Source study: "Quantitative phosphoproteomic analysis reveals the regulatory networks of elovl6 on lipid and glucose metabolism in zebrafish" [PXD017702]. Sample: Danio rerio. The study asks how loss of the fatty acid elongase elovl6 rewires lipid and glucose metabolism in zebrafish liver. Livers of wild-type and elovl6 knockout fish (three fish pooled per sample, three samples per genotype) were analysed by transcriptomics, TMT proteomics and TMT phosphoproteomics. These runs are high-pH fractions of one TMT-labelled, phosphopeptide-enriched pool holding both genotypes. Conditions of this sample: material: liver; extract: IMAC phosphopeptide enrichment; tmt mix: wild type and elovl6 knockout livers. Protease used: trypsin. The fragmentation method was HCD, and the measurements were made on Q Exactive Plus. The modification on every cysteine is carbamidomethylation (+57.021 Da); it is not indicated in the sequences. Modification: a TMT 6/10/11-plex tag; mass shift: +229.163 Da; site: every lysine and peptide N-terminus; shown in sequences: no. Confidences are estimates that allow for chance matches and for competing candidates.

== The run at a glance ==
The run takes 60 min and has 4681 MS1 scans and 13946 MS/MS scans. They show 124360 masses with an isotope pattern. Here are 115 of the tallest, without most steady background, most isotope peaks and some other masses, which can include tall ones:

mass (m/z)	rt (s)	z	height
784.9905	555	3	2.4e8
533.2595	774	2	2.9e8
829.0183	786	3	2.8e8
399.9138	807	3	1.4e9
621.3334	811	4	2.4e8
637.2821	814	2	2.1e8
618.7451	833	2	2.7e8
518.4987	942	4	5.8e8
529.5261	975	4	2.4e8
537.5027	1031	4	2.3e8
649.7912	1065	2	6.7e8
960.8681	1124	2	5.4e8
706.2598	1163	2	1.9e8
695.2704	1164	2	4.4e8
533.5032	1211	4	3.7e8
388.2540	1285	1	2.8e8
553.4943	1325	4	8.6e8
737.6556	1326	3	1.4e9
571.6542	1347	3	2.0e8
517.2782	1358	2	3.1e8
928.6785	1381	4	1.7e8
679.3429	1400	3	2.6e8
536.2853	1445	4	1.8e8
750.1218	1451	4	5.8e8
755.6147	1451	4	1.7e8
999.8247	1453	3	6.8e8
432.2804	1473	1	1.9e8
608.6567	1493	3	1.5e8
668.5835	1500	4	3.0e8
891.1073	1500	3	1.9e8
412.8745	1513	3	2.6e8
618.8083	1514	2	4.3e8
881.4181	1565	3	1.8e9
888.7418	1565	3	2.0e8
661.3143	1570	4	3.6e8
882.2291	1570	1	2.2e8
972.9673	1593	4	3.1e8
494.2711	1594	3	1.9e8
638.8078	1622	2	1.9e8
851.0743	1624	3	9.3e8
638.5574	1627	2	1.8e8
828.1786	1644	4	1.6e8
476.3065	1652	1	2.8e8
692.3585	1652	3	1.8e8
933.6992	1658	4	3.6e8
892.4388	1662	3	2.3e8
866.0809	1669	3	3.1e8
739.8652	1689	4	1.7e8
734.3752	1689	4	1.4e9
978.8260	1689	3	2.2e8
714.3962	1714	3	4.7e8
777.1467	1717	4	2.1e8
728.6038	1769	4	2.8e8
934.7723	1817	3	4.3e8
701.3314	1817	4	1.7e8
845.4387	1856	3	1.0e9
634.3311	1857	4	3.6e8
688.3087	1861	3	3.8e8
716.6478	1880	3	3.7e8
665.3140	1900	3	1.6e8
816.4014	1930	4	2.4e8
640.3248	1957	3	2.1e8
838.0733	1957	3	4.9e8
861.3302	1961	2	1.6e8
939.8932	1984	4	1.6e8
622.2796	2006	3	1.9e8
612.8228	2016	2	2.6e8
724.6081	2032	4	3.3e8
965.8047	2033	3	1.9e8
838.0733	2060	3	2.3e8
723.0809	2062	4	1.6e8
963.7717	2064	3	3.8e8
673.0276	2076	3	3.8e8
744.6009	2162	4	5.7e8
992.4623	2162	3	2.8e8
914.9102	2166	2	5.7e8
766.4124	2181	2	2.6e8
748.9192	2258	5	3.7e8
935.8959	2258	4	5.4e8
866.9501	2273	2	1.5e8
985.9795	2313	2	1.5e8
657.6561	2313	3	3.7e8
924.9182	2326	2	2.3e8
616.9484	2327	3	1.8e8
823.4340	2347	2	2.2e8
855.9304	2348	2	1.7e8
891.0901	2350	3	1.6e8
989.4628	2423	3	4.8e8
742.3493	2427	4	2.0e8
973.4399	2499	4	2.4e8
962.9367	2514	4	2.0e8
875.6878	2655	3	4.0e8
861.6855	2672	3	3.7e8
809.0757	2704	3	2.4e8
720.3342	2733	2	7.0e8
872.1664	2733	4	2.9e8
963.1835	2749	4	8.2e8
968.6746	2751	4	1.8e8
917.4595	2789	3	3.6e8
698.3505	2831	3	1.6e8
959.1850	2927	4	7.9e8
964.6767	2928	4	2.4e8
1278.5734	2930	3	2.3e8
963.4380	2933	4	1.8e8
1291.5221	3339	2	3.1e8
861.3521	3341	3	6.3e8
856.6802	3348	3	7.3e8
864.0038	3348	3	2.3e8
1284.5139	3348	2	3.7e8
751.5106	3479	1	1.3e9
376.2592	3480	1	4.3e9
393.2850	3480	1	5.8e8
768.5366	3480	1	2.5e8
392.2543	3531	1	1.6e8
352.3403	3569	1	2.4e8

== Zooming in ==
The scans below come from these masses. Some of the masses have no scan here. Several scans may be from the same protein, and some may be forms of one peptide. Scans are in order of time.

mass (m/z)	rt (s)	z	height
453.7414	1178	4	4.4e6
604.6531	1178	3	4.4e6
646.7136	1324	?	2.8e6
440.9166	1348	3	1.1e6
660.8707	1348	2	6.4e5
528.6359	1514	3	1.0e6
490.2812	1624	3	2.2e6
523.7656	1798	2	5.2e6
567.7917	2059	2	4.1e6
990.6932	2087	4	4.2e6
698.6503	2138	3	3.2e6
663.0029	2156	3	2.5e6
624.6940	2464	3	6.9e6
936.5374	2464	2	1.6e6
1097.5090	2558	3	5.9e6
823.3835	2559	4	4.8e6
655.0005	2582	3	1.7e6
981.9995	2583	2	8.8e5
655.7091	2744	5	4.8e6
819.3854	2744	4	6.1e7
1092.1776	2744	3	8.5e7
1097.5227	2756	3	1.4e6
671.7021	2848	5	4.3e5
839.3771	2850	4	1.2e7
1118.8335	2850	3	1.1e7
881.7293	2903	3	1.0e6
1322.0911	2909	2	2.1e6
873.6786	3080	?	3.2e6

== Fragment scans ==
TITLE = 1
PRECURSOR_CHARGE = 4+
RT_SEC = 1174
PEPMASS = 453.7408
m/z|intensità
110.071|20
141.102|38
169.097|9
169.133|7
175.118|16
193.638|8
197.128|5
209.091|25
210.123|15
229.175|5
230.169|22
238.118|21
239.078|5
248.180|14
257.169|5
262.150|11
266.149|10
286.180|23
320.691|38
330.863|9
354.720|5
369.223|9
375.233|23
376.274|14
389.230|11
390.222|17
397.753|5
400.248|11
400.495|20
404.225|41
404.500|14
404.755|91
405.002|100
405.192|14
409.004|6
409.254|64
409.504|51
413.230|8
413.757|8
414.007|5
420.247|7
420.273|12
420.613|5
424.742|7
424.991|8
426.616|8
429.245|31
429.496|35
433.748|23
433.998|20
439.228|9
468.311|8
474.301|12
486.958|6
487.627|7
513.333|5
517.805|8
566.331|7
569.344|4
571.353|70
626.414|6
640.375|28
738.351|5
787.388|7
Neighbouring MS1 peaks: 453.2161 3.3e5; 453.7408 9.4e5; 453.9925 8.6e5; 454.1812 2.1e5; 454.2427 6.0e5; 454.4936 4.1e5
Peaks accounted for:
* 376.274 = y1 +K
* 513.333 = y2 +H
* 257.169 = y2²⁺
* 626.414 = y3 +L
* 420.273 = y5²⁺ +GR
* 193.638 = b1²⁺ +R
* 468.311 = b2-NH3
* 354.720 = b5-H3PO4²⁺
* 429.245 = precursor-H3PO4⁴⁺
* 110.071 = imm(H)
* 230.169 = intact tag
* 429.496 = precursor-H3PO4⁴⁺ iso1
Plausible peptides:
1. RVPGS[Phospho]S[Phospho]GRLHK, 0.90
Protein: non-specific serine/threonine protein kinase (oxsr1a, A5PLJ7)

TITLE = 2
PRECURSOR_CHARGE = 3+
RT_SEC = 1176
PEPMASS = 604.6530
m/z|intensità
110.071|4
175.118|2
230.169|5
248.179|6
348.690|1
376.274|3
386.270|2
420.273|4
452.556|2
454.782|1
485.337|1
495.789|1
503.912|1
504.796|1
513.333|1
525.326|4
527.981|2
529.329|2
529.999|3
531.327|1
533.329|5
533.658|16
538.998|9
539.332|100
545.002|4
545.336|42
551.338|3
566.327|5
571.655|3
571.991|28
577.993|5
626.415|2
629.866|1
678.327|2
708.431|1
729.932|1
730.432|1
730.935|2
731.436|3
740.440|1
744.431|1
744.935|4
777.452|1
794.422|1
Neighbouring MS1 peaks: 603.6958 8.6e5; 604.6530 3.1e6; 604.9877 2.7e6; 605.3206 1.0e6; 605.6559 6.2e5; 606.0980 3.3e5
Same neutral mass as scan 1, at another charge and at about the same time. Shared peaks include that scan's y1, y2, y3 and y5²⁺.
Peaks accounted for:
* 376.274 = y1 +K
* 513.333 = y2 +H
* 626.415 = y3 +L
* 420.273 = y5²⁺ +GR
* 386.270 = b1 +R
* 485.337 = b2 +V
* 454.782 = y6-H3PO4²⁺
* 708.431 = b5-H3PO4
* 571.991 = precursor-H3PO4³⁺
* 110.071 = imm(H)
* 230.169 = intact tag
Plausible peptides:
1. RVPGS[Phospho]S[Phospho]GRLHK, 0.99
Protein: non-specific serine/threonine protein kinase (oxsr1a, A5PLJ7)

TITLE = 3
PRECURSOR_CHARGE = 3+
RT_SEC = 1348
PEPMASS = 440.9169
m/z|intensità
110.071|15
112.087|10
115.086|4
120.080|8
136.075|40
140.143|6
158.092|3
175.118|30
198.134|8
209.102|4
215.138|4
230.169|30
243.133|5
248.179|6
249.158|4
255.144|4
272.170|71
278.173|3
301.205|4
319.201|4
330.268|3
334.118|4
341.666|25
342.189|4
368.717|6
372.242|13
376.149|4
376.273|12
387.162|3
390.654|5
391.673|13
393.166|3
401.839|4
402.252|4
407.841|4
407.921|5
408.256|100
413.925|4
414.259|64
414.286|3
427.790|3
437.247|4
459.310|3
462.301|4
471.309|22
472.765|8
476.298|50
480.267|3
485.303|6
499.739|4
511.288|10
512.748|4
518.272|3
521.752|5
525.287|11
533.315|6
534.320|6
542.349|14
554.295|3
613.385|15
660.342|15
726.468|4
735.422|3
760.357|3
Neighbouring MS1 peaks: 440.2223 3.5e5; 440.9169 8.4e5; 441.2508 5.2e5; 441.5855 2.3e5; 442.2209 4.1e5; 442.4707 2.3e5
Peaks accounted for:
* 175.118 = y1 +R
* 272.170 = y2 +P
* 301.205 = b1 +A
* 372.242 = b2 +A
* 471.309 = b3 +V
* 542.349 = b4 +A
* 613.385 = b5 +A
* 726.468 = b6 +L
* 525.287 = b8²⁺ +RS[Phospho]
* 158.092 = y1-NH3
* 255.144 = y2-NH3
* 476.298 = b8-H3PO4²⁺
* 408.256 = precursor-H3PO4³⁺
* 112.087 = imm(R-NH3)
* 230.169 = intact tag
Plausible peptides:
1. AAVAALRS[Phospho]PR, 0.99
Protein: non-specific serine/threonine protein kinase (oxsr1a, A5PLJ7)

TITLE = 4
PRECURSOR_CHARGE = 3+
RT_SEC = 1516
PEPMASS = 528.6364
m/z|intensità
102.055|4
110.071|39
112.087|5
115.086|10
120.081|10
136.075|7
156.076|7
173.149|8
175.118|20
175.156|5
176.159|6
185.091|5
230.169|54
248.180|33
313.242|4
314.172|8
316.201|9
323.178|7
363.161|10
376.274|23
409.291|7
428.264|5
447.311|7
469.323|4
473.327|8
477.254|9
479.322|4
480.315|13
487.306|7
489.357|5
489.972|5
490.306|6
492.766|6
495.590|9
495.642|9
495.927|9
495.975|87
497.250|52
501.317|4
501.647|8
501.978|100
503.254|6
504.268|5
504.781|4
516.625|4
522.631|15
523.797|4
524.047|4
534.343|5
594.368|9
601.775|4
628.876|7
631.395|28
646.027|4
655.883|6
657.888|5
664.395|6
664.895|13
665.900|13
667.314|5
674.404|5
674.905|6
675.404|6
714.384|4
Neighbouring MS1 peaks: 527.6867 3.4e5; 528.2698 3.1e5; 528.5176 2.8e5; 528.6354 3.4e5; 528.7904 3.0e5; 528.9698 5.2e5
Peaks accounted for:
* 376.274 = y1 +K
* 447.311 = y2 +A
* 534.343 = y3 +S
* 631.395 = y4 +P
* 316.201 = y4²⁺
* 501.317 = y7²⁺ +TLR
* 594.368 = y9²⁺ +VS
* 477.254 = b6²⁺
* 428.264 = b6-H3PO4²⁺
* 495.975 = precursor-H3PO4³⁺
* 522.631 = precursor-H2O³⁺
* 112.087 = imm(R-NH3)
* 230.169 = intact tag
Plausible peptides:
1. S[Phospho]VSTLRPSAK, 0.70
2. SVS[Phospho]TLRPSAK, 0.25
Protein: Protein MON2 homolog (mon2, A0A8M9P6K6)

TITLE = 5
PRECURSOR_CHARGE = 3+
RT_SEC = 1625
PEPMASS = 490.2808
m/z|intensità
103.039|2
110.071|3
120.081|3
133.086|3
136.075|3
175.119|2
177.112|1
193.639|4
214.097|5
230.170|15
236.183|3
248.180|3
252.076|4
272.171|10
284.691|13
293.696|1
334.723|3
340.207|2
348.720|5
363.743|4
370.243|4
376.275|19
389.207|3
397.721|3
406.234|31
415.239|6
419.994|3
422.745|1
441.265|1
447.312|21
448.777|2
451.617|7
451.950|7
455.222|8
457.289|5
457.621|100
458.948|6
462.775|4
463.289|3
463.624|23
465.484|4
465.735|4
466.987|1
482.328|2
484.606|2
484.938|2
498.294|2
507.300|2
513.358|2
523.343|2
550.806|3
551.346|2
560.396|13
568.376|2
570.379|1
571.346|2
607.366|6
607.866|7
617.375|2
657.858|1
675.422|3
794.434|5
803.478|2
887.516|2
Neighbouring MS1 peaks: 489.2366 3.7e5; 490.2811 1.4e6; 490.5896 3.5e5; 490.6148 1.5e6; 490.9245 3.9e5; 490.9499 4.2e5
Peaks accounted for:
* 376.275 = y1 +K
* 447.312 = y2 +A
* 560.396 = y3 +L
* 675.422 = y4 +D
* 803.478 = y5 +Q
* 193.639 = b1²⁺ +R
* 455.222 = b5²⁺
* 482.328 = b2-NH3
* 568.376 = b3-H3PO4
* 284.691 = b3-H3PO4²⁺
* 348.720 = b4-H3PO4²⁺
* 406.234 = b5-H3PO4²⁺
* 462.775 = b6-H3PO4²⁺
* 498.294 = b7-H3PO4²⁺
* 457.621 = precursor-H3PO4³⁺
* 484.606 = precursor-NH3³⁺
* 230.170 = intact tag
* 484.938 = precursor-NH3³⁺ iso1
Plausible peptides:
1. RIS[Phospho]QDLAK, 0.55
2. RLS[Phospho]QDLAK, 0.40
Protein: Centrosomal protein of 170 kDa isoform X1 (cep170aa, A0AC58H4C3)

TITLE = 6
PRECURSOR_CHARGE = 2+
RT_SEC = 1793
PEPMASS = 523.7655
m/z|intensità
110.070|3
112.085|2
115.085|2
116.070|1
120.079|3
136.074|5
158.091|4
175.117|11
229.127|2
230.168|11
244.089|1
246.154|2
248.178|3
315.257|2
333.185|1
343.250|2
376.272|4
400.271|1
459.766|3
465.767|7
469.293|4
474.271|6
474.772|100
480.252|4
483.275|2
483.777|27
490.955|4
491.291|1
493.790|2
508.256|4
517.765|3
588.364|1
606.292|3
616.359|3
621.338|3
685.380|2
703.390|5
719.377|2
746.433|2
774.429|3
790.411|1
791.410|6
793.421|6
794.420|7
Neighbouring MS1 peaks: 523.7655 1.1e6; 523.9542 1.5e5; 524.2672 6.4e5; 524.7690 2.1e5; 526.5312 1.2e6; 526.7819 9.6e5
Peaks accounted for:
* 175.117 = y1 +R
* 246.154 = y2 +A
* 333.185 = y3 +S
* 480.252 = y4 +F
* 343.250 = b1 +L
* 400.271 = b2 +G
* 158.091 = y1-NH3
* 229.127 = y2-NH3
* 606.292 = y6-H3PO4
* 469.293 = b3-H3PO4
* 616.359 = b4-H3PO4
* 703.390 = b5-H3PO4
* 774.429 = b6-H3PO4
* 315.257 = a1
* 474.772 = precursor-H3PO4²⁺
* 112.085 = imm(R-NH3)
* 120.079 = imm(F)
* 230.168 = intact tag
Plausible peptides:
1. LGS[Phospho]FSAR, 0.99
Protein: Centrosomal protein of 170 kDa isoform X1 (cep170aa, A0AC58H4C3)

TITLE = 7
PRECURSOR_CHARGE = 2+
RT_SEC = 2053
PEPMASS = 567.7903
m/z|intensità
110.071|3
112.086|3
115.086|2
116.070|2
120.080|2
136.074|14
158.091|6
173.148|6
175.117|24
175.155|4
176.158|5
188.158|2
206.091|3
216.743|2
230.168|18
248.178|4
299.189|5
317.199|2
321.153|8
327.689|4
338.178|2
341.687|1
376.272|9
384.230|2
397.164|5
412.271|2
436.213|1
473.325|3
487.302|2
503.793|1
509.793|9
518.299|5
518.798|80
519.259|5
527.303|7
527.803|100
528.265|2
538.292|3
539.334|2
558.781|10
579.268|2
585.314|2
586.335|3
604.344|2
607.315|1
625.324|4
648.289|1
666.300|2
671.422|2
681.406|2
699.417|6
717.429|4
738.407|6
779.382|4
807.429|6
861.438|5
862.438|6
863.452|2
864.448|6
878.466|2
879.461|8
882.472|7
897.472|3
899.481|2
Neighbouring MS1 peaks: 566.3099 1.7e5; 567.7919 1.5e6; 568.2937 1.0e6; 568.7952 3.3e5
Peaks accounted for:
* 175.117 = y1 +R
* 338.178 = y2 +Y
* 538.292 = y4 +SL
* 625.324 = y5 +S
* 738.407 = y6 +L
* 397.164 = b1 +S[Phospho]
* 158.091 = y1-NH3
* 321.153 = y2-NH3
* 607.315 = y5-H2O
* 412.271 = b2-H3PO4
* 579.268 = b3-H2O
* 586.335 = b4-H3PO4
* 666.300 = b4-H2O
* 699.417 = b5-H3PO4
* 779.382 = b5-H2O
* 518.798 = precursor-H3PO4²⁺
* 558.781 = precursor-H2O²⁺
* 112.086 = imm(R-NH3)
* 136.074 = imm(Y)
* 230.168 = intact tag
Plausible peptides:
1. S[Phospho]LSSLYR, 0.95
Protein: Centrosomal protein of 170 kDa isoform X1 (cep170aa, A0AC58H4C3)

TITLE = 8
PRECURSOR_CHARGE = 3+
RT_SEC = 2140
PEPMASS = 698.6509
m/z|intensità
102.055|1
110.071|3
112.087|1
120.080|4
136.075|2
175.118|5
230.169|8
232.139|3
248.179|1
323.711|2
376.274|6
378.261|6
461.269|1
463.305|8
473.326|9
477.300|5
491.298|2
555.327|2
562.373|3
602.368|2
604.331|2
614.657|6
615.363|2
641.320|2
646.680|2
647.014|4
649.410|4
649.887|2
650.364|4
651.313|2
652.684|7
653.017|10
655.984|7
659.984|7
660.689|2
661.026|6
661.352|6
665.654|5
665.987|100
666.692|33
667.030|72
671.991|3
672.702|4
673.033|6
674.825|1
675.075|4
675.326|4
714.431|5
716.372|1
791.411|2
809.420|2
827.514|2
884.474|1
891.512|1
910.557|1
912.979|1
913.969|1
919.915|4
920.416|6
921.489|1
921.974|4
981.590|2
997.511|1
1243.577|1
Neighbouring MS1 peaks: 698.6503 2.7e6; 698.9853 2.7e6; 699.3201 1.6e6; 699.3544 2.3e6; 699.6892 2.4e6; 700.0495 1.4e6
Peaks accounted for: -
Plausible peptides: not identified

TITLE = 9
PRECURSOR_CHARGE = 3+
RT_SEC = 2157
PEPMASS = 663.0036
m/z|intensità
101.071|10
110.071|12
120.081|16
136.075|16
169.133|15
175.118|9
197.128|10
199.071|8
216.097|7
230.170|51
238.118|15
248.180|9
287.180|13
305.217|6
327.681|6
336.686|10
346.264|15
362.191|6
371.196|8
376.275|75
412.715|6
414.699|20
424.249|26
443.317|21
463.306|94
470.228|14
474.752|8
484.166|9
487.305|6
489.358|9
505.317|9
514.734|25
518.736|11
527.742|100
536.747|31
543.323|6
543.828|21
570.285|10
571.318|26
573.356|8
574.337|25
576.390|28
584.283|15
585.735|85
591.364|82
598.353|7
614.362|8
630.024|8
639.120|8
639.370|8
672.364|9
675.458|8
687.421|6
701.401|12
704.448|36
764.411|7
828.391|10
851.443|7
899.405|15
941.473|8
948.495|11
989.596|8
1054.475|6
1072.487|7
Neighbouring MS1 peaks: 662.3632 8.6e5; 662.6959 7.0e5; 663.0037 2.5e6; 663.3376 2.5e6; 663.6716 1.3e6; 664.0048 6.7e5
Peaks accounted for:
* 376.275 = y1 +K
* 463.306 = y2 +S
* 591.364 = y3 +Q
* 704.448 = y4 +L
* 424.249 = b2 +GH
* 571.318 = b3 +F
* 672.364 = b4 +T
* 336.686 = b4²⁺
* 585.735 = b8²⁺
* 573.356 = y3-H2O
* 574.337 = y3-NH3
* 287.180 = y3-H2O²⁺
* 687.421 = y4-NH3
* 327.681 = b4-H2O²⁺
* 371.196 = b5-H3PO4²⁺
* 1072.487 = b8-H3PO4
* 536.747 = b8-H3PO4²⁺
* 543.323 = a3
* 216.097 = internal QS
* 101.071 = imm(Q)
* 110.071 = imm(H)
* 120.081 = imm(F)
* 230.170 = intact tag
Plausible peptides:
1. GHFTS[Phospho]TDDLLQSK, 0.90
Protein: Centrosomal protein of 170 kDa isoform X1 (cep170aa, A0AC58H4C3)

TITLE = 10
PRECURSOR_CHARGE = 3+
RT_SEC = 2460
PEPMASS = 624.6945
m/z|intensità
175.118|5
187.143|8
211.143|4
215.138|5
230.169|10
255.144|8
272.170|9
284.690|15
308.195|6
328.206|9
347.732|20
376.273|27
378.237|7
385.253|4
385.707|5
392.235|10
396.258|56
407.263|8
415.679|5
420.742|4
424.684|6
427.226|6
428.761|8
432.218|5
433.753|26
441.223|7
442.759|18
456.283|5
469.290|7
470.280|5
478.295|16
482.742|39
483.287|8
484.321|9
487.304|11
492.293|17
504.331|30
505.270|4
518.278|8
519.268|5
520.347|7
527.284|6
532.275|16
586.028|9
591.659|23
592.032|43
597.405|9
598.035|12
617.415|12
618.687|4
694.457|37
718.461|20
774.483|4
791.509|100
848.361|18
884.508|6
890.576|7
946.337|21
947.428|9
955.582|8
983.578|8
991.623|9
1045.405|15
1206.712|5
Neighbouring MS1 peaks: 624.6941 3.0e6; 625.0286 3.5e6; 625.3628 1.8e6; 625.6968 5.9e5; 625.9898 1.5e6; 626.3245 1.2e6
Peaks accounted for:
* 175.118 = y1 +R
* 272.170 = y2 +P
* 385.253 = y3 +I
* 484.321 = y4 +V
* 597.405 = y5 +L
* 694.457 = y6 +P
* 347.732 = y6²⁺
* 791.509 = y7 +P
* 396.258 = y7²⁺
* 890.576 = y8 +V
* 991.623 = y9 +T
* 1206.712 = y11 +SQ
* 441.223 = b5²⁺
* 255.144 = y2-NH3
* 774.483 = y7-NH3
* 284.690 = b3-H3PO4²⁺
* 328.206 = b4-H3PO4²⁺
* 392.235 = b5-H3PO4²⁺
* 432.218 = b5-H2O²⁺
* 884.508 = b6-H3PO4
* 442.759 = b6-H3PO4²⁺
* 482.742 = b6-H2O²⁺
* 983.578 = b7-H3PO4
* 492.293 = b7-H3PO4²⁺
* 532.275 = b7-H2O²⁺
* 592.032 = precursor-H3PO4³⁺
* 618.687 = precursor-H2O³⁺
* 211.143 = internal PL
* 308.195 = internal PPL
* 407.263 = internal VPPL
* 520.347 = internal PPLVI
* 230.169 = intact tag
Plausible peptides:
1. RLS[Phospho]SQTVPPLVIPR, 0.98
Protein: Tudor domain-containing protein 7B (tdrd7b, E7FDW8)

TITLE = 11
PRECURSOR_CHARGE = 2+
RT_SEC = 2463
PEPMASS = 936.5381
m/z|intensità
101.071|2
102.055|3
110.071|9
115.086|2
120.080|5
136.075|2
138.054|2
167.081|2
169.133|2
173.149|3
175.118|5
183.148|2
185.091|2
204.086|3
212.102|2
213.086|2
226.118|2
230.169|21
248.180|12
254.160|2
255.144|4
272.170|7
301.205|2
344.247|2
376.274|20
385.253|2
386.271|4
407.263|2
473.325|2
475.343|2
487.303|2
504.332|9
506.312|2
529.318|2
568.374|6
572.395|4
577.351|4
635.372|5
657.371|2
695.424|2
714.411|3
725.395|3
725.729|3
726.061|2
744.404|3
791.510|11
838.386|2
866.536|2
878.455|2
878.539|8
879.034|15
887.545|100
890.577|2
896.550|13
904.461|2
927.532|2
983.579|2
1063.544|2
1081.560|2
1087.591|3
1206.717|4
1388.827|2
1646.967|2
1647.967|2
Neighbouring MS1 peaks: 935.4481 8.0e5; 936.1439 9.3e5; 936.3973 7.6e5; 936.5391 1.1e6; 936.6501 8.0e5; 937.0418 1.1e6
Same neutral mass as scan 10, in a different charge state and at about the same time. Shared peaks include that scan's y1, y2, y3, y7, y8 and y11.
Peaks accounted for:
* 175.118 = y1 +R
* 272.170 = y2 +P
* 385.253 = y3 +I
* 791.510 = y7
* 890.577 = y8 +V
* 1206.717 = y11 +SQT
* 386.271 = b1 +R
* 1081.560 = b7
* 744.404 = b11²⁺
* 254.160 = y2-H2O
* 255.144 = y2-NH3
* 1388.827 = y13-H3PO4
* 568.374 = b3-H3PO4
* 983.579 = b7-H3PO4
* 1063.544 = b7-H2O
* 695.424 = b11-H3PO4²⁺
* 887.545 = precursor-H3PO4²⁺
* 927.532 = precursor-H2O²⁺
* 407.263 = internal VPPL
* 101.071 = imm(Q)
* 230.169 = intact tag
Plausible peptides:
1. RLS[Phospho]SQTVPPLVIPR, 0.98
Protein: Tudor domain-containing protein 7B (tdrd7b, E7FDW8)

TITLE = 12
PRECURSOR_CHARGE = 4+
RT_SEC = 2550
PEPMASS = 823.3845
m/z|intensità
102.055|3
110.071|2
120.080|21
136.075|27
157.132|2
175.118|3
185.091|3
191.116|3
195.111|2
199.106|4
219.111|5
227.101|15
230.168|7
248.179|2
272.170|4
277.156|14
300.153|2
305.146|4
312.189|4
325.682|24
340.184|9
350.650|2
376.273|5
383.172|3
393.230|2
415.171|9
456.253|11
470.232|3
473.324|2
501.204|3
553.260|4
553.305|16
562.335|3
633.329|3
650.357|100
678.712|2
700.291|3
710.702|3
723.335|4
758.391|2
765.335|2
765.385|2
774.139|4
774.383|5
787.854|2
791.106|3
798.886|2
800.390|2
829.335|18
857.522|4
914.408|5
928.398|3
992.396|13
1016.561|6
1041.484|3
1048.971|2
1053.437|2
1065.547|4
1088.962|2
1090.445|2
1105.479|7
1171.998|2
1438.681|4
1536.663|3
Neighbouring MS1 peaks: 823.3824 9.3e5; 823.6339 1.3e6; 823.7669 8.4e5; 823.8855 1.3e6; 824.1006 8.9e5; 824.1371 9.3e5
Peaks accounted for:
* 175.118 = y1 +R
* 272.170 = y2 +P
* 456.253 = y4 +PS
* 553.305 = y5 +P
* 277.156 = y5²⁺
* 650.357 = y6 +P
* 325.682 = y6²⁺
* 765.385 = y7 +D
* 393.230 = b1 +Y
* 553.260 = b2 +C
* 700.291 = b3 +M[Oxidation]
* 829.335 = b4 +E
* 992.396 = b5 +Y
* 1105.479 = b6 +I
* 787.854 = b10²⁺
* 633.329 = y6-NH3
* 765.335 = b4-CH4SO
* 928.398 = b5-CH4SO
* 1041.484 = b6-CH4SO
* 914.408 = b13-H3PO4²⁺
* 1053.437 = b15-H2O²⁺
* 1048.971 = b16-H3PO4²⁺
* 1088.962 = b16-H2O²⁺
* 798.886 = precursor-H3PO4⁴⁺
* 185.091 = internal PS
* 191.116 = internal AF-CO
* 195.111 = internal PP
* 199.106 = internal PT
* 219.111 = internal AF
* 227.101 = internal PE
* 300.153 = internal ALD
* 340.184 = internal IPE
* 470.232 = internal PESR
* 102.055 = imm(E)
* 120.080 = imm(F)
* 136.075 = imm(Y)
* 230.168 = intact tag
Plausible peptides:
1. YCM[Oxidation]EYIPESRPSS[Phospho]PTAFALDPPPSPR, 0.75
2. YCM[Oxidation]EYIPESRPS[Phospho]SPTAFALDPPPSPR, 0.15
Protein: Histidine ammonia-lyase isoform X1 (hal, A0AC58IU14)

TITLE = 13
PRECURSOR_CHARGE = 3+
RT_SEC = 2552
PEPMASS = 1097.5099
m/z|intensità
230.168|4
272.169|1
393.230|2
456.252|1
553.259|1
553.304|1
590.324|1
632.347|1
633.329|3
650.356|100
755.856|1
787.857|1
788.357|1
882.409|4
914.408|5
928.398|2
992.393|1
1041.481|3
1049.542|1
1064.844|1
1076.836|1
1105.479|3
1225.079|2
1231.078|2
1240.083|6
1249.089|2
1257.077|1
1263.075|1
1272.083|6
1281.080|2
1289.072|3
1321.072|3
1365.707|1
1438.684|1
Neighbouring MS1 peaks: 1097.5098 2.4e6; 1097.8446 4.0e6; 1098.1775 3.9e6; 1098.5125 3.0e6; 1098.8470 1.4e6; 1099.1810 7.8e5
Peaks accounted for:
* 272.169 = y2 +PR
* 456.252 = y4 +PS
* 553.304 = y5 +P
* 650.356 = y6 +P
* 1365.707 = y13
* 393.230 = b1 +Y
* 553.259 = b2 +C
* 992.393 = b5 +M[Oxidation]EY
* 1105.479 = b6 +I
* 787.857 = b10²⁺
* 1321.072 = b20²⁺
* 632.347 = y6-H2O
* 633.329 = y6-NH3
* 928.398 = b5-CH4SO
* 1041.481 = b6-CH4SO
* 914.408 = b13-H3PO4²⁺
* 1272.083 = b20-H3PO4²⁺
* 1064.844 = precursor-H3PO4³⁺
* 230.168 = intact tag
* 788.357 = b10²⁺ iso1
Plausible peptides:
1. YCM[Oxidation]EYIPESRPSS[Phospho]PTAFALDPPPSPR, 0.75
2. YCM[Oxidation]EYIPESRPS[Phospho]SPTAFALDPPPSPR, 0.10
3. other, 0.15
Protein: Histidine ammonia-lyase isoform X1 (hal, A0AC58IU14)

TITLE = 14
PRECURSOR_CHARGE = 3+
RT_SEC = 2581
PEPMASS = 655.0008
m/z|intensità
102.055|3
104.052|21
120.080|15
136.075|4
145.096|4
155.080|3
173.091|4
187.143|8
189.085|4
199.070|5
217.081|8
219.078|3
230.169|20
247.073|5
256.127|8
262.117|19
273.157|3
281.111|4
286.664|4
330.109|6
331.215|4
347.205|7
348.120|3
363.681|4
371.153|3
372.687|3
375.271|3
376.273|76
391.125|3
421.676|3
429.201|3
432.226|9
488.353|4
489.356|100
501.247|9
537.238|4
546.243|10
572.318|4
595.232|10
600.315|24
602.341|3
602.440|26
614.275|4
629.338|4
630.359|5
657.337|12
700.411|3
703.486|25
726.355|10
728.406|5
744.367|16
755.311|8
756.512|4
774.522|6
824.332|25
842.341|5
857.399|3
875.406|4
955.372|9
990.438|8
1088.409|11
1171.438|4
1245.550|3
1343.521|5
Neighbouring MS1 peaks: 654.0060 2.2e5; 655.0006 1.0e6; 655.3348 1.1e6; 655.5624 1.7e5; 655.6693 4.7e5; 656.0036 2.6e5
Peaks accounted for:
* 376.273 = y1 +K
* 489.356 = y2 +L
* 602.440 = y3 +L
* 703.486 = y4 +T
* 774.522 = y5 +A
* 432.226 = b2 +SD
* 755.311 = b5 +S[Phospho]VG
* 842.341 = b6 +S
* 1088.409 = b8 +MD
* 756.512 = y5-H2O
* 501.247 = b3-H3PO4
* 600.315 = b4-H3PO4
* 657.337 = b5-H3PO4
* 744.367 = b6-H3PO4
* 824.332 = b6-H2O
* 875.406 = b7-H3PO4
* 955.372 = b7-H2O
* 990.438 = b8-H3PO4
* 1171.438 = b9-H2O
* 1343.521 = b11-H2O
* 145.096 = internal TA-CO
* 155.080 = internal TA-H2O
* 173.091 = internal TA
* 189.085 = internal DT-CO
* 199.070 = internal DT-H2O
* 217.081 = internal DT
* 219.078 = internal SM
* 247.073 = internal MD
* 330.109 = internal MDT-H2O
* 348.120 = internal MDT
* 391.125 = internal GSMD
* 104.052 = imm(M)
* 230.169 = intact tag
Plausible peptides:
1. SDS[Phospho]VGSMDTATLLK, 0.98
Protein: Centrosomal protein of 170 kDa isoform X1 (cep170aa, A0AC58H4C3)

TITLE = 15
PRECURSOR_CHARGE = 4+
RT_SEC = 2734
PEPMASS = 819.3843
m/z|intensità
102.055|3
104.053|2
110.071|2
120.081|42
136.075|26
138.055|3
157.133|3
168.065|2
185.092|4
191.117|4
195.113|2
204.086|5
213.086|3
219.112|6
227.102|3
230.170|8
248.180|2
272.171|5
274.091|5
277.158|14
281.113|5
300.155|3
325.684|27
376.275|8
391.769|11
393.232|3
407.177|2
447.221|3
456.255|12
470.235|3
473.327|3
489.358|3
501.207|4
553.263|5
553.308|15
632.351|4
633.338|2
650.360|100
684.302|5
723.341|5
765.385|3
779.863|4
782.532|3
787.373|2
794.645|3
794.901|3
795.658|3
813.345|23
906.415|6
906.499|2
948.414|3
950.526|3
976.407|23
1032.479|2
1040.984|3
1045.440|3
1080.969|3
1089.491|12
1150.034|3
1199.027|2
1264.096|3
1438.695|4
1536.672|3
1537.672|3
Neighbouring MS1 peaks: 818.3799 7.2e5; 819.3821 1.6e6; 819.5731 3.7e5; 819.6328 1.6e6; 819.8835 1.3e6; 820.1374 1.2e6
Peaks accounted for:
* 272.171 = y2 +PR
* 456.255 = y4 +PS
* 553.308 = y5 +P
* 277.158 = y5²⁺
* 650.360 = y6 +P
* 325.684 = y6²⁺
* 765.385 = y7 +D
* 393.232 = b1 +Y
* 553.263 = b2 +C
* 684.302 = b3 +M
* 813.345 = b4 +E
* 976.407 = b5 +Y
* 1089.491 = b6 +I
* 779.863 = b10²⁺
* 1199.027 = b18²⁺
* 632.351 = y6-H2O
* 633.338 = y6-NH3
* 906.415 = b13-H3PO4²⁺
* 1045.440 = b15-H2O²⁺
* 1040.984 = b16-H3PO4²⁺
* 1080.969 = b16-H2O²⁺
* 1150.034 = b18-H3PO4²⁺
* 1264.096 = b20-H3PO4²⁺
* 948.414 = a5
* 185.092 = internal PS
* 191.117 = internal AF-CO
* 195.113 = internal PP
* 213.086 = internal DP
* 219.112 = internal AF
* 227.102 = internal PE
* 300.155 = internal ALD
* 447.221 = internal FALD
* 470.235 = internal PESR
* 102.055 = imm(E)
* 104.053 = imm(M)
* 120.081 = imm(F)
* 136.075 = imm(Y)
* 230.170 = intact tag
Plausible peptides:
1. YCMEYIPESRPSS[Phospho]PTAFALDPPPSPR, 0.75
2. YCMEYIPESRPS[Phospho]SPTAFALDPPPSPR, 0.15
Protein: Histidine ammonia-lyase isoform X1 (hal, A0AC58IU14)

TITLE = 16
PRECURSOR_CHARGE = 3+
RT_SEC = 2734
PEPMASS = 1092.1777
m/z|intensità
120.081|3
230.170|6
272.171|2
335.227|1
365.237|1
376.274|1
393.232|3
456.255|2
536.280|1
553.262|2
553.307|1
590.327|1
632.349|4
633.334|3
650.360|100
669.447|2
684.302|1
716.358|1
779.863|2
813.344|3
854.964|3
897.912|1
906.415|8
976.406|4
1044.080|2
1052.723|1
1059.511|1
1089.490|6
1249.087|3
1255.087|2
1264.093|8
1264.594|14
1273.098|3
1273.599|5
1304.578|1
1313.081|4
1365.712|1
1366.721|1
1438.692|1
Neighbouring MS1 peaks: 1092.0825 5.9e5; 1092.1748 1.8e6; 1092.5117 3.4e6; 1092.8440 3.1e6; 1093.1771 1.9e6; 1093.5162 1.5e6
Peaks accounted for:
* 272.171 = y2 +PR
* 456.255 = y4 +PS
* 553.307 = y5 +P
* 650.360 = y6 +P
* 1365.712 = y13
* 393.232 = b1 +Y
* 553.262 = b2 +C
* 684.302 = b3 +M
* 813.344 = b4 +E
* 976.406 = b5 +Y
* 1089.490 = b6 +I
* 779.863 = b10²⁺
* 1313.081 = b20²⁺
* 536.280 = y5-NH3
* 632.349 = y6-H2O
* 633.334 = y6-NH3
* 906.415 = b13-H3PO4²⁺
* 1264.093 = b20-H3PO4²⁺
* 365.237 = a1
* 1059.511 = precursor-H3PO4³⁺
* 120.081 = imm(F)
* 230.170 = intact tag
* 1264.594 = b20-H3PO4²⁺ iso1
* 1366.721 = y13 iso1
Plausible peptides:
1. YCMEYIPESRPSS[Phospho]PTAFALDPPPSPR, 0.75
2. YCMEYIPESRPS[Phospho]SPTAFALDPPPSPR, 0.10
Protein: Histidine ammonia-lyase isoform X1 (hal, A0AC58IU14)

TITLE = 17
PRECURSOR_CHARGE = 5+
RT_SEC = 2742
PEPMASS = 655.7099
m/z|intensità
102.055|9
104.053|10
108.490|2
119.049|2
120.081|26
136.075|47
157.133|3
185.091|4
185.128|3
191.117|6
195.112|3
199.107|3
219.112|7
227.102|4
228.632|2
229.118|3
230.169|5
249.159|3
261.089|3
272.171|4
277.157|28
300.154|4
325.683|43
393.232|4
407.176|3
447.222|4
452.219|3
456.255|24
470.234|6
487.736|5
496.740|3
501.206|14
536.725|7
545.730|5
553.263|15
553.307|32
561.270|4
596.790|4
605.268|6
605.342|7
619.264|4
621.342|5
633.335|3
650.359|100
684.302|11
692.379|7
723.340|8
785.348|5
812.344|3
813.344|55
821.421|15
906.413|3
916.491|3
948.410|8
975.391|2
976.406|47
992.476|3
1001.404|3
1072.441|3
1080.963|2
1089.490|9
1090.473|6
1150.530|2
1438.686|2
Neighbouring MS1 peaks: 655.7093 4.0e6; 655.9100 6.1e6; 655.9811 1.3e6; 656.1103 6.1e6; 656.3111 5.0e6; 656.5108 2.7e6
Peaks accounted for:
* 272.171 = y2 +PR
* 456.255 = y4 +PS
* 228.632 = y4²⁺
* 553.307 = y5 +P
* 277.157 = y5²⁺
* 650.359 = y6 +P
* 325.683 = y6²⁺
* 393.232 = b1 +Y
* 553.263 = b2 +C
* 684.302 = b3 +M
* 813.344 = b4 +E
* 976.406 = b5 +Y
* 1089.490 = b6 +I
* 633.335 = y6-NH3
* 906.413 = b13-H3PO4²⁺
* 1080.963 = b16-H2O²⁺
* 785.348 = a4
* 948.410 = a5
* 157.133 = internal AL-CO
* 185.091 = internal PS
* 185.128 = internal AL
* 191.117 = internal AF-CO
* 195.112 = internal PP
* 199.107 = internal PT
* 219.112 = internal AF
* 227.102 = internal PE
* 229.118 = internal LD
* 261.089 = internal ME
* 300.154 = internal ALD
* 447.222 = internal FALD
* 470.234 = internal PESR
* 102.055 = imm(E)
* 104.053 = imm(M)
* 120.081 = imm(F)
* 136.075 = imm(Y)
* 230.169 = intact tag
Plausible peptides:
1. YCMEYIPESRPSS[Phospho]PTAFALDPPPSPR, 0.55
2. YCMEYIPESRPS[Phospho]SPTAFALDPPPSPR, 0.15
3. YCMEYIPES[Phospho]RPSSPTAFALDPPPSPR, 0.15
4. YCMEYIPESRPSSPT[Phospho]AFALDPPPSPR, 0.05
Protein: Histidine ammonia-lyase isoform X1 (hal, A0AC58IU14)

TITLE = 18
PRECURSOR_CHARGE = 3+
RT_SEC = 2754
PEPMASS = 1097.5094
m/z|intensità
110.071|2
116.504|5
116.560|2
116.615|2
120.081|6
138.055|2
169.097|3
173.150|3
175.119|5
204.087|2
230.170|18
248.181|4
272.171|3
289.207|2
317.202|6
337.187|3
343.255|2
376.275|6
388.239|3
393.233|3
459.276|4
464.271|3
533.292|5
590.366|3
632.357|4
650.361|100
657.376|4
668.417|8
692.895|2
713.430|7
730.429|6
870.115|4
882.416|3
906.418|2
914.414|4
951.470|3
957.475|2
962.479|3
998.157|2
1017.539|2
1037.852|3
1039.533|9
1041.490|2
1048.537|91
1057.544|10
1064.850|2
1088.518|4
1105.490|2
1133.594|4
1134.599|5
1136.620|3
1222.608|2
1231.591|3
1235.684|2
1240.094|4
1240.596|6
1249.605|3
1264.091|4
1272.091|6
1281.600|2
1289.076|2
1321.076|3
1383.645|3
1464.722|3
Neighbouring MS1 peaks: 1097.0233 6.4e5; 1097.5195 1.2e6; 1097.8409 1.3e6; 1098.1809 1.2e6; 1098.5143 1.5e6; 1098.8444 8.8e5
Peaks accounted for:
* 175.119 = y1 +R
* 272.171 = y2 +P
* 650.361 = y6
* 1231.591 = y22²⁺
* 393.233 = b1 +Y
* 1105.490 = b6
* 1321.076 = b20²⁺
* 632.357 = y6-H2O
* 1041.490 = b6-CH4SO
* 914.414 = b13-H3PO4²⁺
* 1272.091 = b20-H3PO4²⁺
* 1064.850 = precursor-H3PO4³⁺
* 120.081 = imm(F)
* 230.170 = intact tag
Plausible peptides:
1. YCM[Oxidation]EYIPESRPSS[Phospho]PTAFALDPPPSPR, 0.60
2. YCM[Oxidation]EYIPESRPS[Phospho]SPTAFALDPPPSPR, 0.15
3. YCM[Oxidation]EYIPES[Phospho]RPSSPTAFALDPPPSPR, 0.15
Protein: Histidine ammonia-lyase isoform X1 (hal, A0AC58IU14)

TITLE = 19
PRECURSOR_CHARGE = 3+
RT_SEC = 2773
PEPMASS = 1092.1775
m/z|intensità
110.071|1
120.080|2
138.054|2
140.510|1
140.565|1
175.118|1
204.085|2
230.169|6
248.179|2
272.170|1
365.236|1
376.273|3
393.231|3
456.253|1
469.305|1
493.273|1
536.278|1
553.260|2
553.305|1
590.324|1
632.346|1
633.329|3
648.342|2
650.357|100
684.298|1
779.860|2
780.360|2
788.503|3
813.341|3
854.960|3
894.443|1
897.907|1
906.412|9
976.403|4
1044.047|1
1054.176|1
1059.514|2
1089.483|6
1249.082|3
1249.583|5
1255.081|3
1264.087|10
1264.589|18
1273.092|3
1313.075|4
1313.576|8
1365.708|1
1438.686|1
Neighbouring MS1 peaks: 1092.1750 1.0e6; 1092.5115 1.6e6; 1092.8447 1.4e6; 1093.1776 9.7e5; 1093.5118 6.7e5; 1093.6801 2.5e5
Peaks accounted for:
* 175.118 = y1 +R
* 272.170 = y2 +P
* 456.253 = y4 +PS
* 553.305 = y5 +P
* 650.357 = y6 +P
* 1365.708 = y13
* 393.231 = b1 +Y
* 553.260 = b2 +C
* 684.298 = b3 +M
* 813.341 = b4 +E
* 976.403 = b5 +Y
* 1089.483 = b6 +I
* 779.860 = b10²⁺
* 1313.075 = b20²⁺
* 536.278 = y5-NH3
* 632.346 = y6-H2O
* 633.329 = y6-NH3
* 906.412 = b13-H3PO4²⁺
* 1264.087 = b20-H3PO4²⁺
* 365.236 = a1
* 1059.514 = precursor-H3PO4³⁺
* 120.080 = imm(F)
* 230.169 = intact tag
* 780.360 = b10²⁺ iso1
* 1264.589 = b20-H3PO4²⁺ iso1
* 1313.576 = b20²⁺ iso1
Plausible peptides:
1. YCMEYIPESRPSS[Phospho]PTAFALDPPPSPR, 0.80
2. YCMEYIPESRPS[Phospho]SPTAFALDPPPSPR, 0.15
Protein: Histidine ammonia-lyase isoform X1 (hal, A0AC58IU14)

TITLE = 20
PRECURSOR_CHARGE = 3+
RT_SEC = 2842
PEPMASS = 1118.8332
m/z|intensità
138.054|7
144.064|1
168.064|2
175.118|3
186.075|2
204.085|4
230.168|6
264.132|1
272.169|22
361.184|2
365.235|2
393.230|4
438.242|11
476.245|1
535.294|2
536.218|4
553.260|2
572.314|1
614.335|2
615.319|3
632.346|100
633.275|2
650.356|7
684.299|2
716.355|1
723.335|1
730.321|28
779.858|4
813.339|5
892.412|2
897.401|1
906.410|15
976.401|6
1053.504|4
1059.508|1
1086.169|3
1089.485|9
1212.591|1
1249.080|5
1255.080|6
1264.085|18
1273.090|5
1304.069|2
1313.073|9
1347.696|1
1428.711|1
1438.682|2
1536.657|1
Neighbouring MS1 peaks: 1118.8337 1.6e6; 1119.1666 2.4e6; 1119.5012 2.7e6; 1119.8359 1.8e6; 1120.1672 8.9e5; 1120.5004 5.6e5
Peaks accounted for:
* 175.118 = y1 +R
* 272.169 = y2 +P
* 536.218 = y4 +PS[Phospho]
* 633.275 = y5 +P
* 730.321 = y6 +P
* 723.335 = y13²⁺
* 393.230 = b1 +Y
* 553.260 = b2 +C
* 684.299 = b3 +M
* 813.339 = b4 +E
* 976.401 = b5 +Y
* 1089.485 = b6 +I
* 779.858 = b10²⁺
* 1313.073 = b20²⁺
* 438.242 = y4-H3PO4
* 535.294 = y5-H3PO4
* 632.346 = y6-H3PO4
* 1347.696 = y13-H3PO4
* 906.410 = b13-H3PO4²⁺
* 1264.085 = b20-H3PO4²⁺
* 1304.069 = b20-H2O²⁺
* 365.235 = a1
* 1086.169 = precursor-H3PO4³⁺
* 230.168 = intact tag
Plausible peptides:
1. YCMEYIPESRPSS[Phospho]PTAFALDPPPS[Phospho]PR, 0.90
2. YCMEYIPESRPS[Phospho]SPTAFALDPPPS[Phospho]PR, 0.05
Protein: Histidine ammonia-lyase isoform X1 (hal, A0AC58IU14)

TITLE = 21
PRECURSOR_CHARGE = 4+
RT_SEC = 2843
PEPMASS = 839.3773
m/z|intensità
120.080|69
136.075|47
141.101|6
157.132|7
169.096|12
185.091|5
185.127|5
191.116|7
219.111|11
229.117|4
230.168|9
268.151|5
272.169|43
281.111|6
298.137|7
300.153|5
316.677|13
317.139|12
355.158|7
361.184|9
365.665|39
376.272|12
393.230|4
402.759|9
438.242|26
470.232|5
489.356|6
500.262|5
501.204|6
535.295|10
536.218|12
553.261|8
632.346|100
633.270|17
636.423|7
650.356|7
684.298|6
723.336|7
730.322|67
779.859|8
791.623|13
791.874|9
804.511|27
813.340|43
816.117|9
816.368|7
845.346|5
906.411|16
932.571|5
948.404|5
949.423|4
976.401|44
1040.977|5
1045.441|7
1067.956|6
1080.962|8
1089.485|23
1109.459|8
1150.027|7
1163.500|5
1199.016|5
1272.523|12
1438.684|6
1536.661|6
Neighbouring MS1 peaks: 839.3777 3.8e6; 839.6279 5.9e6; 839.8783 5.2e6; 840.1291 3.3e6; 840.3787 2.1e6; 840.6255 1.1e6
Same neutral mass as scan 20, at another charge and at about the same time. Shared peaks include scan 20's b5, b6, b10²⁺, y2, y4, y5, y6 and y13²⁺.
Peaks accounted for:
* 272.169 = y2 +PR
* 536.218 = y4 +PS[Phospho]
* 633.270 = y5 +P
* 317.139 = y5²⁺
* 730.322 = y6 +P
* 365.665 = y6²⁺
* 845.346 = y7 +D
* 723.336 = y13²⁺
* 393.230 = b1 +Y
* 553.261 = b2 +C
* 684.298 = b3 +M
* 813.340 = b4 +E
* 976.401 = b5 +Y
* 1089.485 = b6 +I
* 779.859 = b10²⁺
* 1163.500 = b17²⁺
* 1199.016 = b18²⁺ +A
* 438.242 = y4-H3PO4
* 535.295 = y5-H3PO4
* 268.151 = y5-H3PO4²⁺
* 632.346 = y6-H3PO4
* 316.677 = y6-H3PO4²⁺
* 906.411 = b13-H3PO4²⁺
* 1045.441 = b15-H2O²⁺
* 1040.977 = b16-H3PO4²⁺
* 1080.962 = b16-H2O²⁺
* 1150.027 = b18-H3PO4²⁺
* 948.404 = a5
* 157.132 = internal AL-CO
* 185.091 = internal PS
* 185.127 = internal AL
* 191.116 = internal AF-CO
* 219.111 = internal AF
* 229.117 = internal LD
* 300.153 = internal ALD
* 470.232 = internal PESR
* 120.080 = imm(F)
* 136.075 = imm(Y)
* 230.168 = intact tag
Plausible peptides:
1. YCMEYIPESRPSS[Phospho]PTAFALDPPPS[Phospho]PR, 0.80
2. YCMEYIPESRPS[Phospho]SPTAFALDPPPS[Phospho]PR, 0.15
Protein: Histidine ammonia-lyase isoform X1 (hal, A0AC58IU14)

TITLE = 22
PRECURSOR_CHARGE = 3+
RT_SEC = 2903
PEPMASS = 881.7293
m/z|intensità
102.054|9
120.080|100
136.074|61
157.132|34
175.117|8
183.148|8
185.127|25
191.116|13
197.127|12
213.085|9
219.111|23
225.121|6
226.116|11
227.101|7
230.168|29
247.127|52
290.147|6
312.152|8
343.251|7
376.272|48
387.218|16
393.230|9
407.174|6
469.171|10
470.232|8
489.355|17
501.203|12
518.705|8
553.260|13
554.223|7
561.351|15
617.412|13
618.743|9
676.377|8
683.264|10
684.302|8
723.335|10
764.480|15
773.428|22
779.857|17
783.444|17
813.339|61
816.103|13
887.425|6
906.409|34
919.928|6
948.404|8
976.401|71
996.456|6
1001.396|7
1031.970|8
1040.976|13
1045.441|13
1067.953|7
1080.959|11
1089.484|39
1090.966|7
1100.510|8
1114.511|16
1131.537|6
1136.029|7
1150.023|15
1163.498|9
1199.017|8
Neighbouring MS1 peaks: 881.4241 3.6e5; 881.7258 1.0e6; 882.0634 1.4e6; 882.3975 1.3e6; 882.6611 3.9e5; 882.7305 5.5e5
Against scan 20, this peptide measures about 711.31 Da lighter. Shared peaks include that scan's b1, b2, b3, b4, b5, b6 and b10²⁺.
Peaks accounted for:
* 247.127 = y2 +LD
* 393.230 = b1 +Y
* 553.260 = b2 +C
* 684.302 = b3 +M
* 813.339 = b4 +E
* 976.401 = b5 +Y
* 1089.484 = b6 +I
* 779.857 = b10²⁺
* 1163.498 = b17²⁺
* 1199.017 = b18²⁺ +A
* 906.409 = b13-H3PO4²⁺
* 1045.441 = b15-H2O²⁺
* 1040.976 = b16-H3PO4²⁺
* 1080.959 = b16-H2O²⁺
* 1114.511 = b17-H3PO4²⁺
* 1150.023 = b18-H3PO4²⁺
* 948.404 = a5
* 157.132 = internal AL-CO
* 185.127 = internal AL
* 191.116 = internal AF-CO
* 219.111 = internal AF
* 227.101 = internal PE
* 290.147 = internal AFA
* 470.232 = internal PESR
* 102.054 = imm(E)
* 120.080 = imm(F)
* 136.074 = imm(Y)
* 230.168 = intact tag
Plausible peptides:
1. YCMEYIPESRPSS[Phospho]PTAFALD, 0.80
2. YCMEYIPESRPS[Phospho]SPTAFALD, 0.15
Protein: Histidine ammonia-lyase isoform X1 (hal, A0AC58IU14)

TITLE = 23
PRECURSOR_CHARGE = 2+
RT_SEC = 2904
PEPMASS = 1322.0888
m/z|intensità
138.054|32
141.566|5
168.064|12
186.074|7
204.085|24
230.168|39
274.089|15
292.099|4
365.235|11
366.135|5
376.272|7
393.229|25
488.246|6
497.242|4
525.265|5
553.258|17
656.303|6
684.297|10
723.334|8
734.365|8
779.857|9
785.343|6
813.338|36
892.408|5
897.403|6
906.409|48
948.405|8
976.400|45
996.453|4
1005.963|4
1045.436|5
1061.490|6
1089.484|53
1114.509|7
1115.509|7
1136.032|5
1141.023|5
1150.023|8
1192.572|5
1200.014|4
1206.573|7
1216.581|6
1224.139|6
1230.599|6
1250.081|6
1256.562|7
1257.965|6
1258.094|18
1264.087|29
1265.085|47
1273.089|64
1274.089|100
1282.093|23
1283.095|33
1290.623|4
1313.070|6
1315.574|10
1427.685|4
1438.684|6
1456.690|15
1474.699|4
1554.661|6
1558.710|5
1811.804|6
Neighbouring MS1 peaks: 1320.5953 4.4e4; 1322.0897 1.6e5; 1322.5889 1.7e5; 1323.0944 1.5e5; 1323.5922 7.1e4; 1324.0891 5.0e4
Against scan 20, the neutral mass is about 711.31 Da lighter. The peaks in common include scan 20's b1, b2, b3, b4, b5, b6 and b10²⁺.
Peaks accounted for:
* 734.365 = y7
* 1554.661 = y14
* 393.229 = b1 +Y
* 553.258 = b2 +C
* 684.297 = b3 +M
* 813.338 = b4 +E
* 976.400 = b5 +Y
* 1089.484 = b6 +I
* 1315.574 = b8 +PE
* 1558.710 = b10 +SR
* 779.857 = b10²⁺
* 1230.599 = y12-H3PO4
* 1456.690 = y14-H3PO4
* 1811.804 = b13-H3PO4
* 906.409 = b13-H3PO4²⁺
* 1045.436 = b15-H2O²⁺
* 1114.509 = b17-H3PO4²⁺
* 1150.023 = b18-H3PO4²⁺
* 1206.573 = b19-H3PO4²⁺
* 365.235 = a1
* 525.265 = a2
* 656.303 = a3
* 785.343 = a4
* 948.405 = a5
* 1061.490 = a6
* 1273.089 = precursor-H3PO4²⁺
* 1313.070 = precursor-H2O²⁺
* 488.246 = internal PTAFA
* 230.168 = intact tag
Plausible peptides:
1. YCMEYIPESRPSS[Phospho]PTAFALD, 0.85
2. YCMEYIPESRPS[Phospho]SPTAFALD, 0.10
Protein: Histidine ammonia-lyase isoform X1 (hal, A0AC58IU14)

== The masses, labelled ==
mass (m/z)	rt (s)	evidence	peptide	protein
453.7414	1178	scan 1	RVPGS[Phospho]S[Phospho]GRLHK	oxsr1a
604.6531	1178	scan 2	RVPGS[Phospho]S[Phospho]GRLHK	oxsr1a
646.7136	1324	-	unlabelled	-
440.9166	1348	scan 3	AAVAALRS[Phospho]PR	oxsr1a
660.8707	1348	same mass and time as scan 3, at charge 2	AAVAALRS[Phospho]PR	oxsr1a
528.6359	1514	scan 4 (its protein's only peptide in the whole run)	S[Phospho]VSTLRPSAK (site uncertain)	mon2 (rests on one peptide)
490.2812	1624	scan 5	RIS[Phospho]QDLAK (I or L uncertain)	cep170aa
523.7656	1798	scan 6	LGS[Phospho]FSAR	cep170aa
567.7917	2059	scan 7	S[Phospho]LSSLYR	cep170aa
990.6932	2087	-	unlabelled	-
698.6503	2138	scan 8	unlabelled	-
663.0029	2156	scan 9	GHFTS[Phospho]TDDLLQSK	cep170aa
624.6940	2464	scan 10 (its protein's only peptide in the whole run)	RLS[Phospho]SQTVPPLVIPR	tdrd7b (rests on one peptide)
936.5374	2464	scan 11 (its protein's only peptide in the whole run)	RLS[Phospho]SQTVPPLVIPR	tdrd7b (rests on one peptide)
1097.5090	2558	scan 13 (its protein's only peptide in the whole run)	YCM[Oxidation]EYIPESRPSS[Phospho]PTAFALDPPPSPR (site uncertain)	hal (rests on one peptide)
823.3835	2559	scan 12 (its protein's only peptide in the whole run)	YCM[Oxidation]EYIPESRPSS[Phospho]PTAFALDPPPSPR (site uncertain)	hal (rests on one peptide)
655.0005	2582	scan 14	SDS[Phospho]VGSMDTATLLK	cep170aa
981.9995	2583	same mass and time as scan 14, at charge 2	SDS[Phospho]VGSMDTATLLK	cep170aa
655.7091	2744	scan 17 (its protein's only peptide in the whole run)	YCMEYIPESRPSS[Phospho]PTAFALDPPPSPR (site uncertain)	hal (rests on one peptide)
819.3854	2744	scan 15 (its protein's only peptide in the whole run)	YCMEYIPESRPSS[Phospho]PTAFALDPPPSPR (site uncertain)	hal (rests on one peptide)
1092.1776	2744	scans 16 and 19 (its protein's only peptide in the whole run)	YCMEYIPESRPSS[Phospho]PTAFALDPPPSPR (site uncertain)	hal (rests on one peptide)
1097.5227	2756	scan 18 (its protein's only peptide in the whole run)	YCM[Oxidation]EYIPESRPSS[Phospho]PTAFALDPPPSPR (site uncertain)	hal (rests on one peptide)
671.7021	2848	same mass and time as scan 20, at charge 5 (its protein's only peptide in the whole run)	YCMEYIPESRPSS[Phospho]PTAFALDPPPS[Phospho]PR (site uncertain)	hal (rests on one peptide)
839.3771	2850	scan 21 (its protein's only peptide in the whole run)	YCMEYIPESRPSS[Phospho]PTAFALDPPPS[Phospho]PR (site uncertain)	hal (rests on one peptide)
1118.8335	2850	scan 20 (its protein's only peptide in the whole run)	YCMEYIPESRPSS[Phospho]PTAFALDPPPS[Phospho]PR (site uncertain)	hal (rests on one peptide)
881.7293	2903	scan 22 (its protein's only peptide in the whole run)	YCMEYIPESRPSS[Phospho]PTAFALD (site uncertain)	hal (rests on one peptide)
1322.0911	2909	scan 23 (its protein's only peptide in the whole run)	YCMEYIPESRPSS[Phospho]PTAFALD (site uncertain)	hal (rests on one peptide)
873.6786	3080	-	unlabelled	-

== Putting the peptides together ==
- Scans 1, 2 and 3: 2 peptides of non-specific serine/threonine protein kinase (oxsr1a, A5PLJ7). These scans cover residues 320-330 and 352-361 of its 515 residues.
- Scans 5, 6, 7, 9 and 14: 5 peptides of Centrosomal protein of 170 kDa isoform X1 (cep170aa, A0AC58H4C3). These scans cover residues 786-799, 861-867, 948-960, 1055-1061 and 1231-1238 of its 1505 residues.
- Scans 12, 13, 15, 16, 17, 18, 19, 20, 21, 22 and 23: 2 peptides of Histidine ammonia-lyase isoform X1 (hal, A0AC58IU14). These scans cover residues 683-708 of its 714 residues.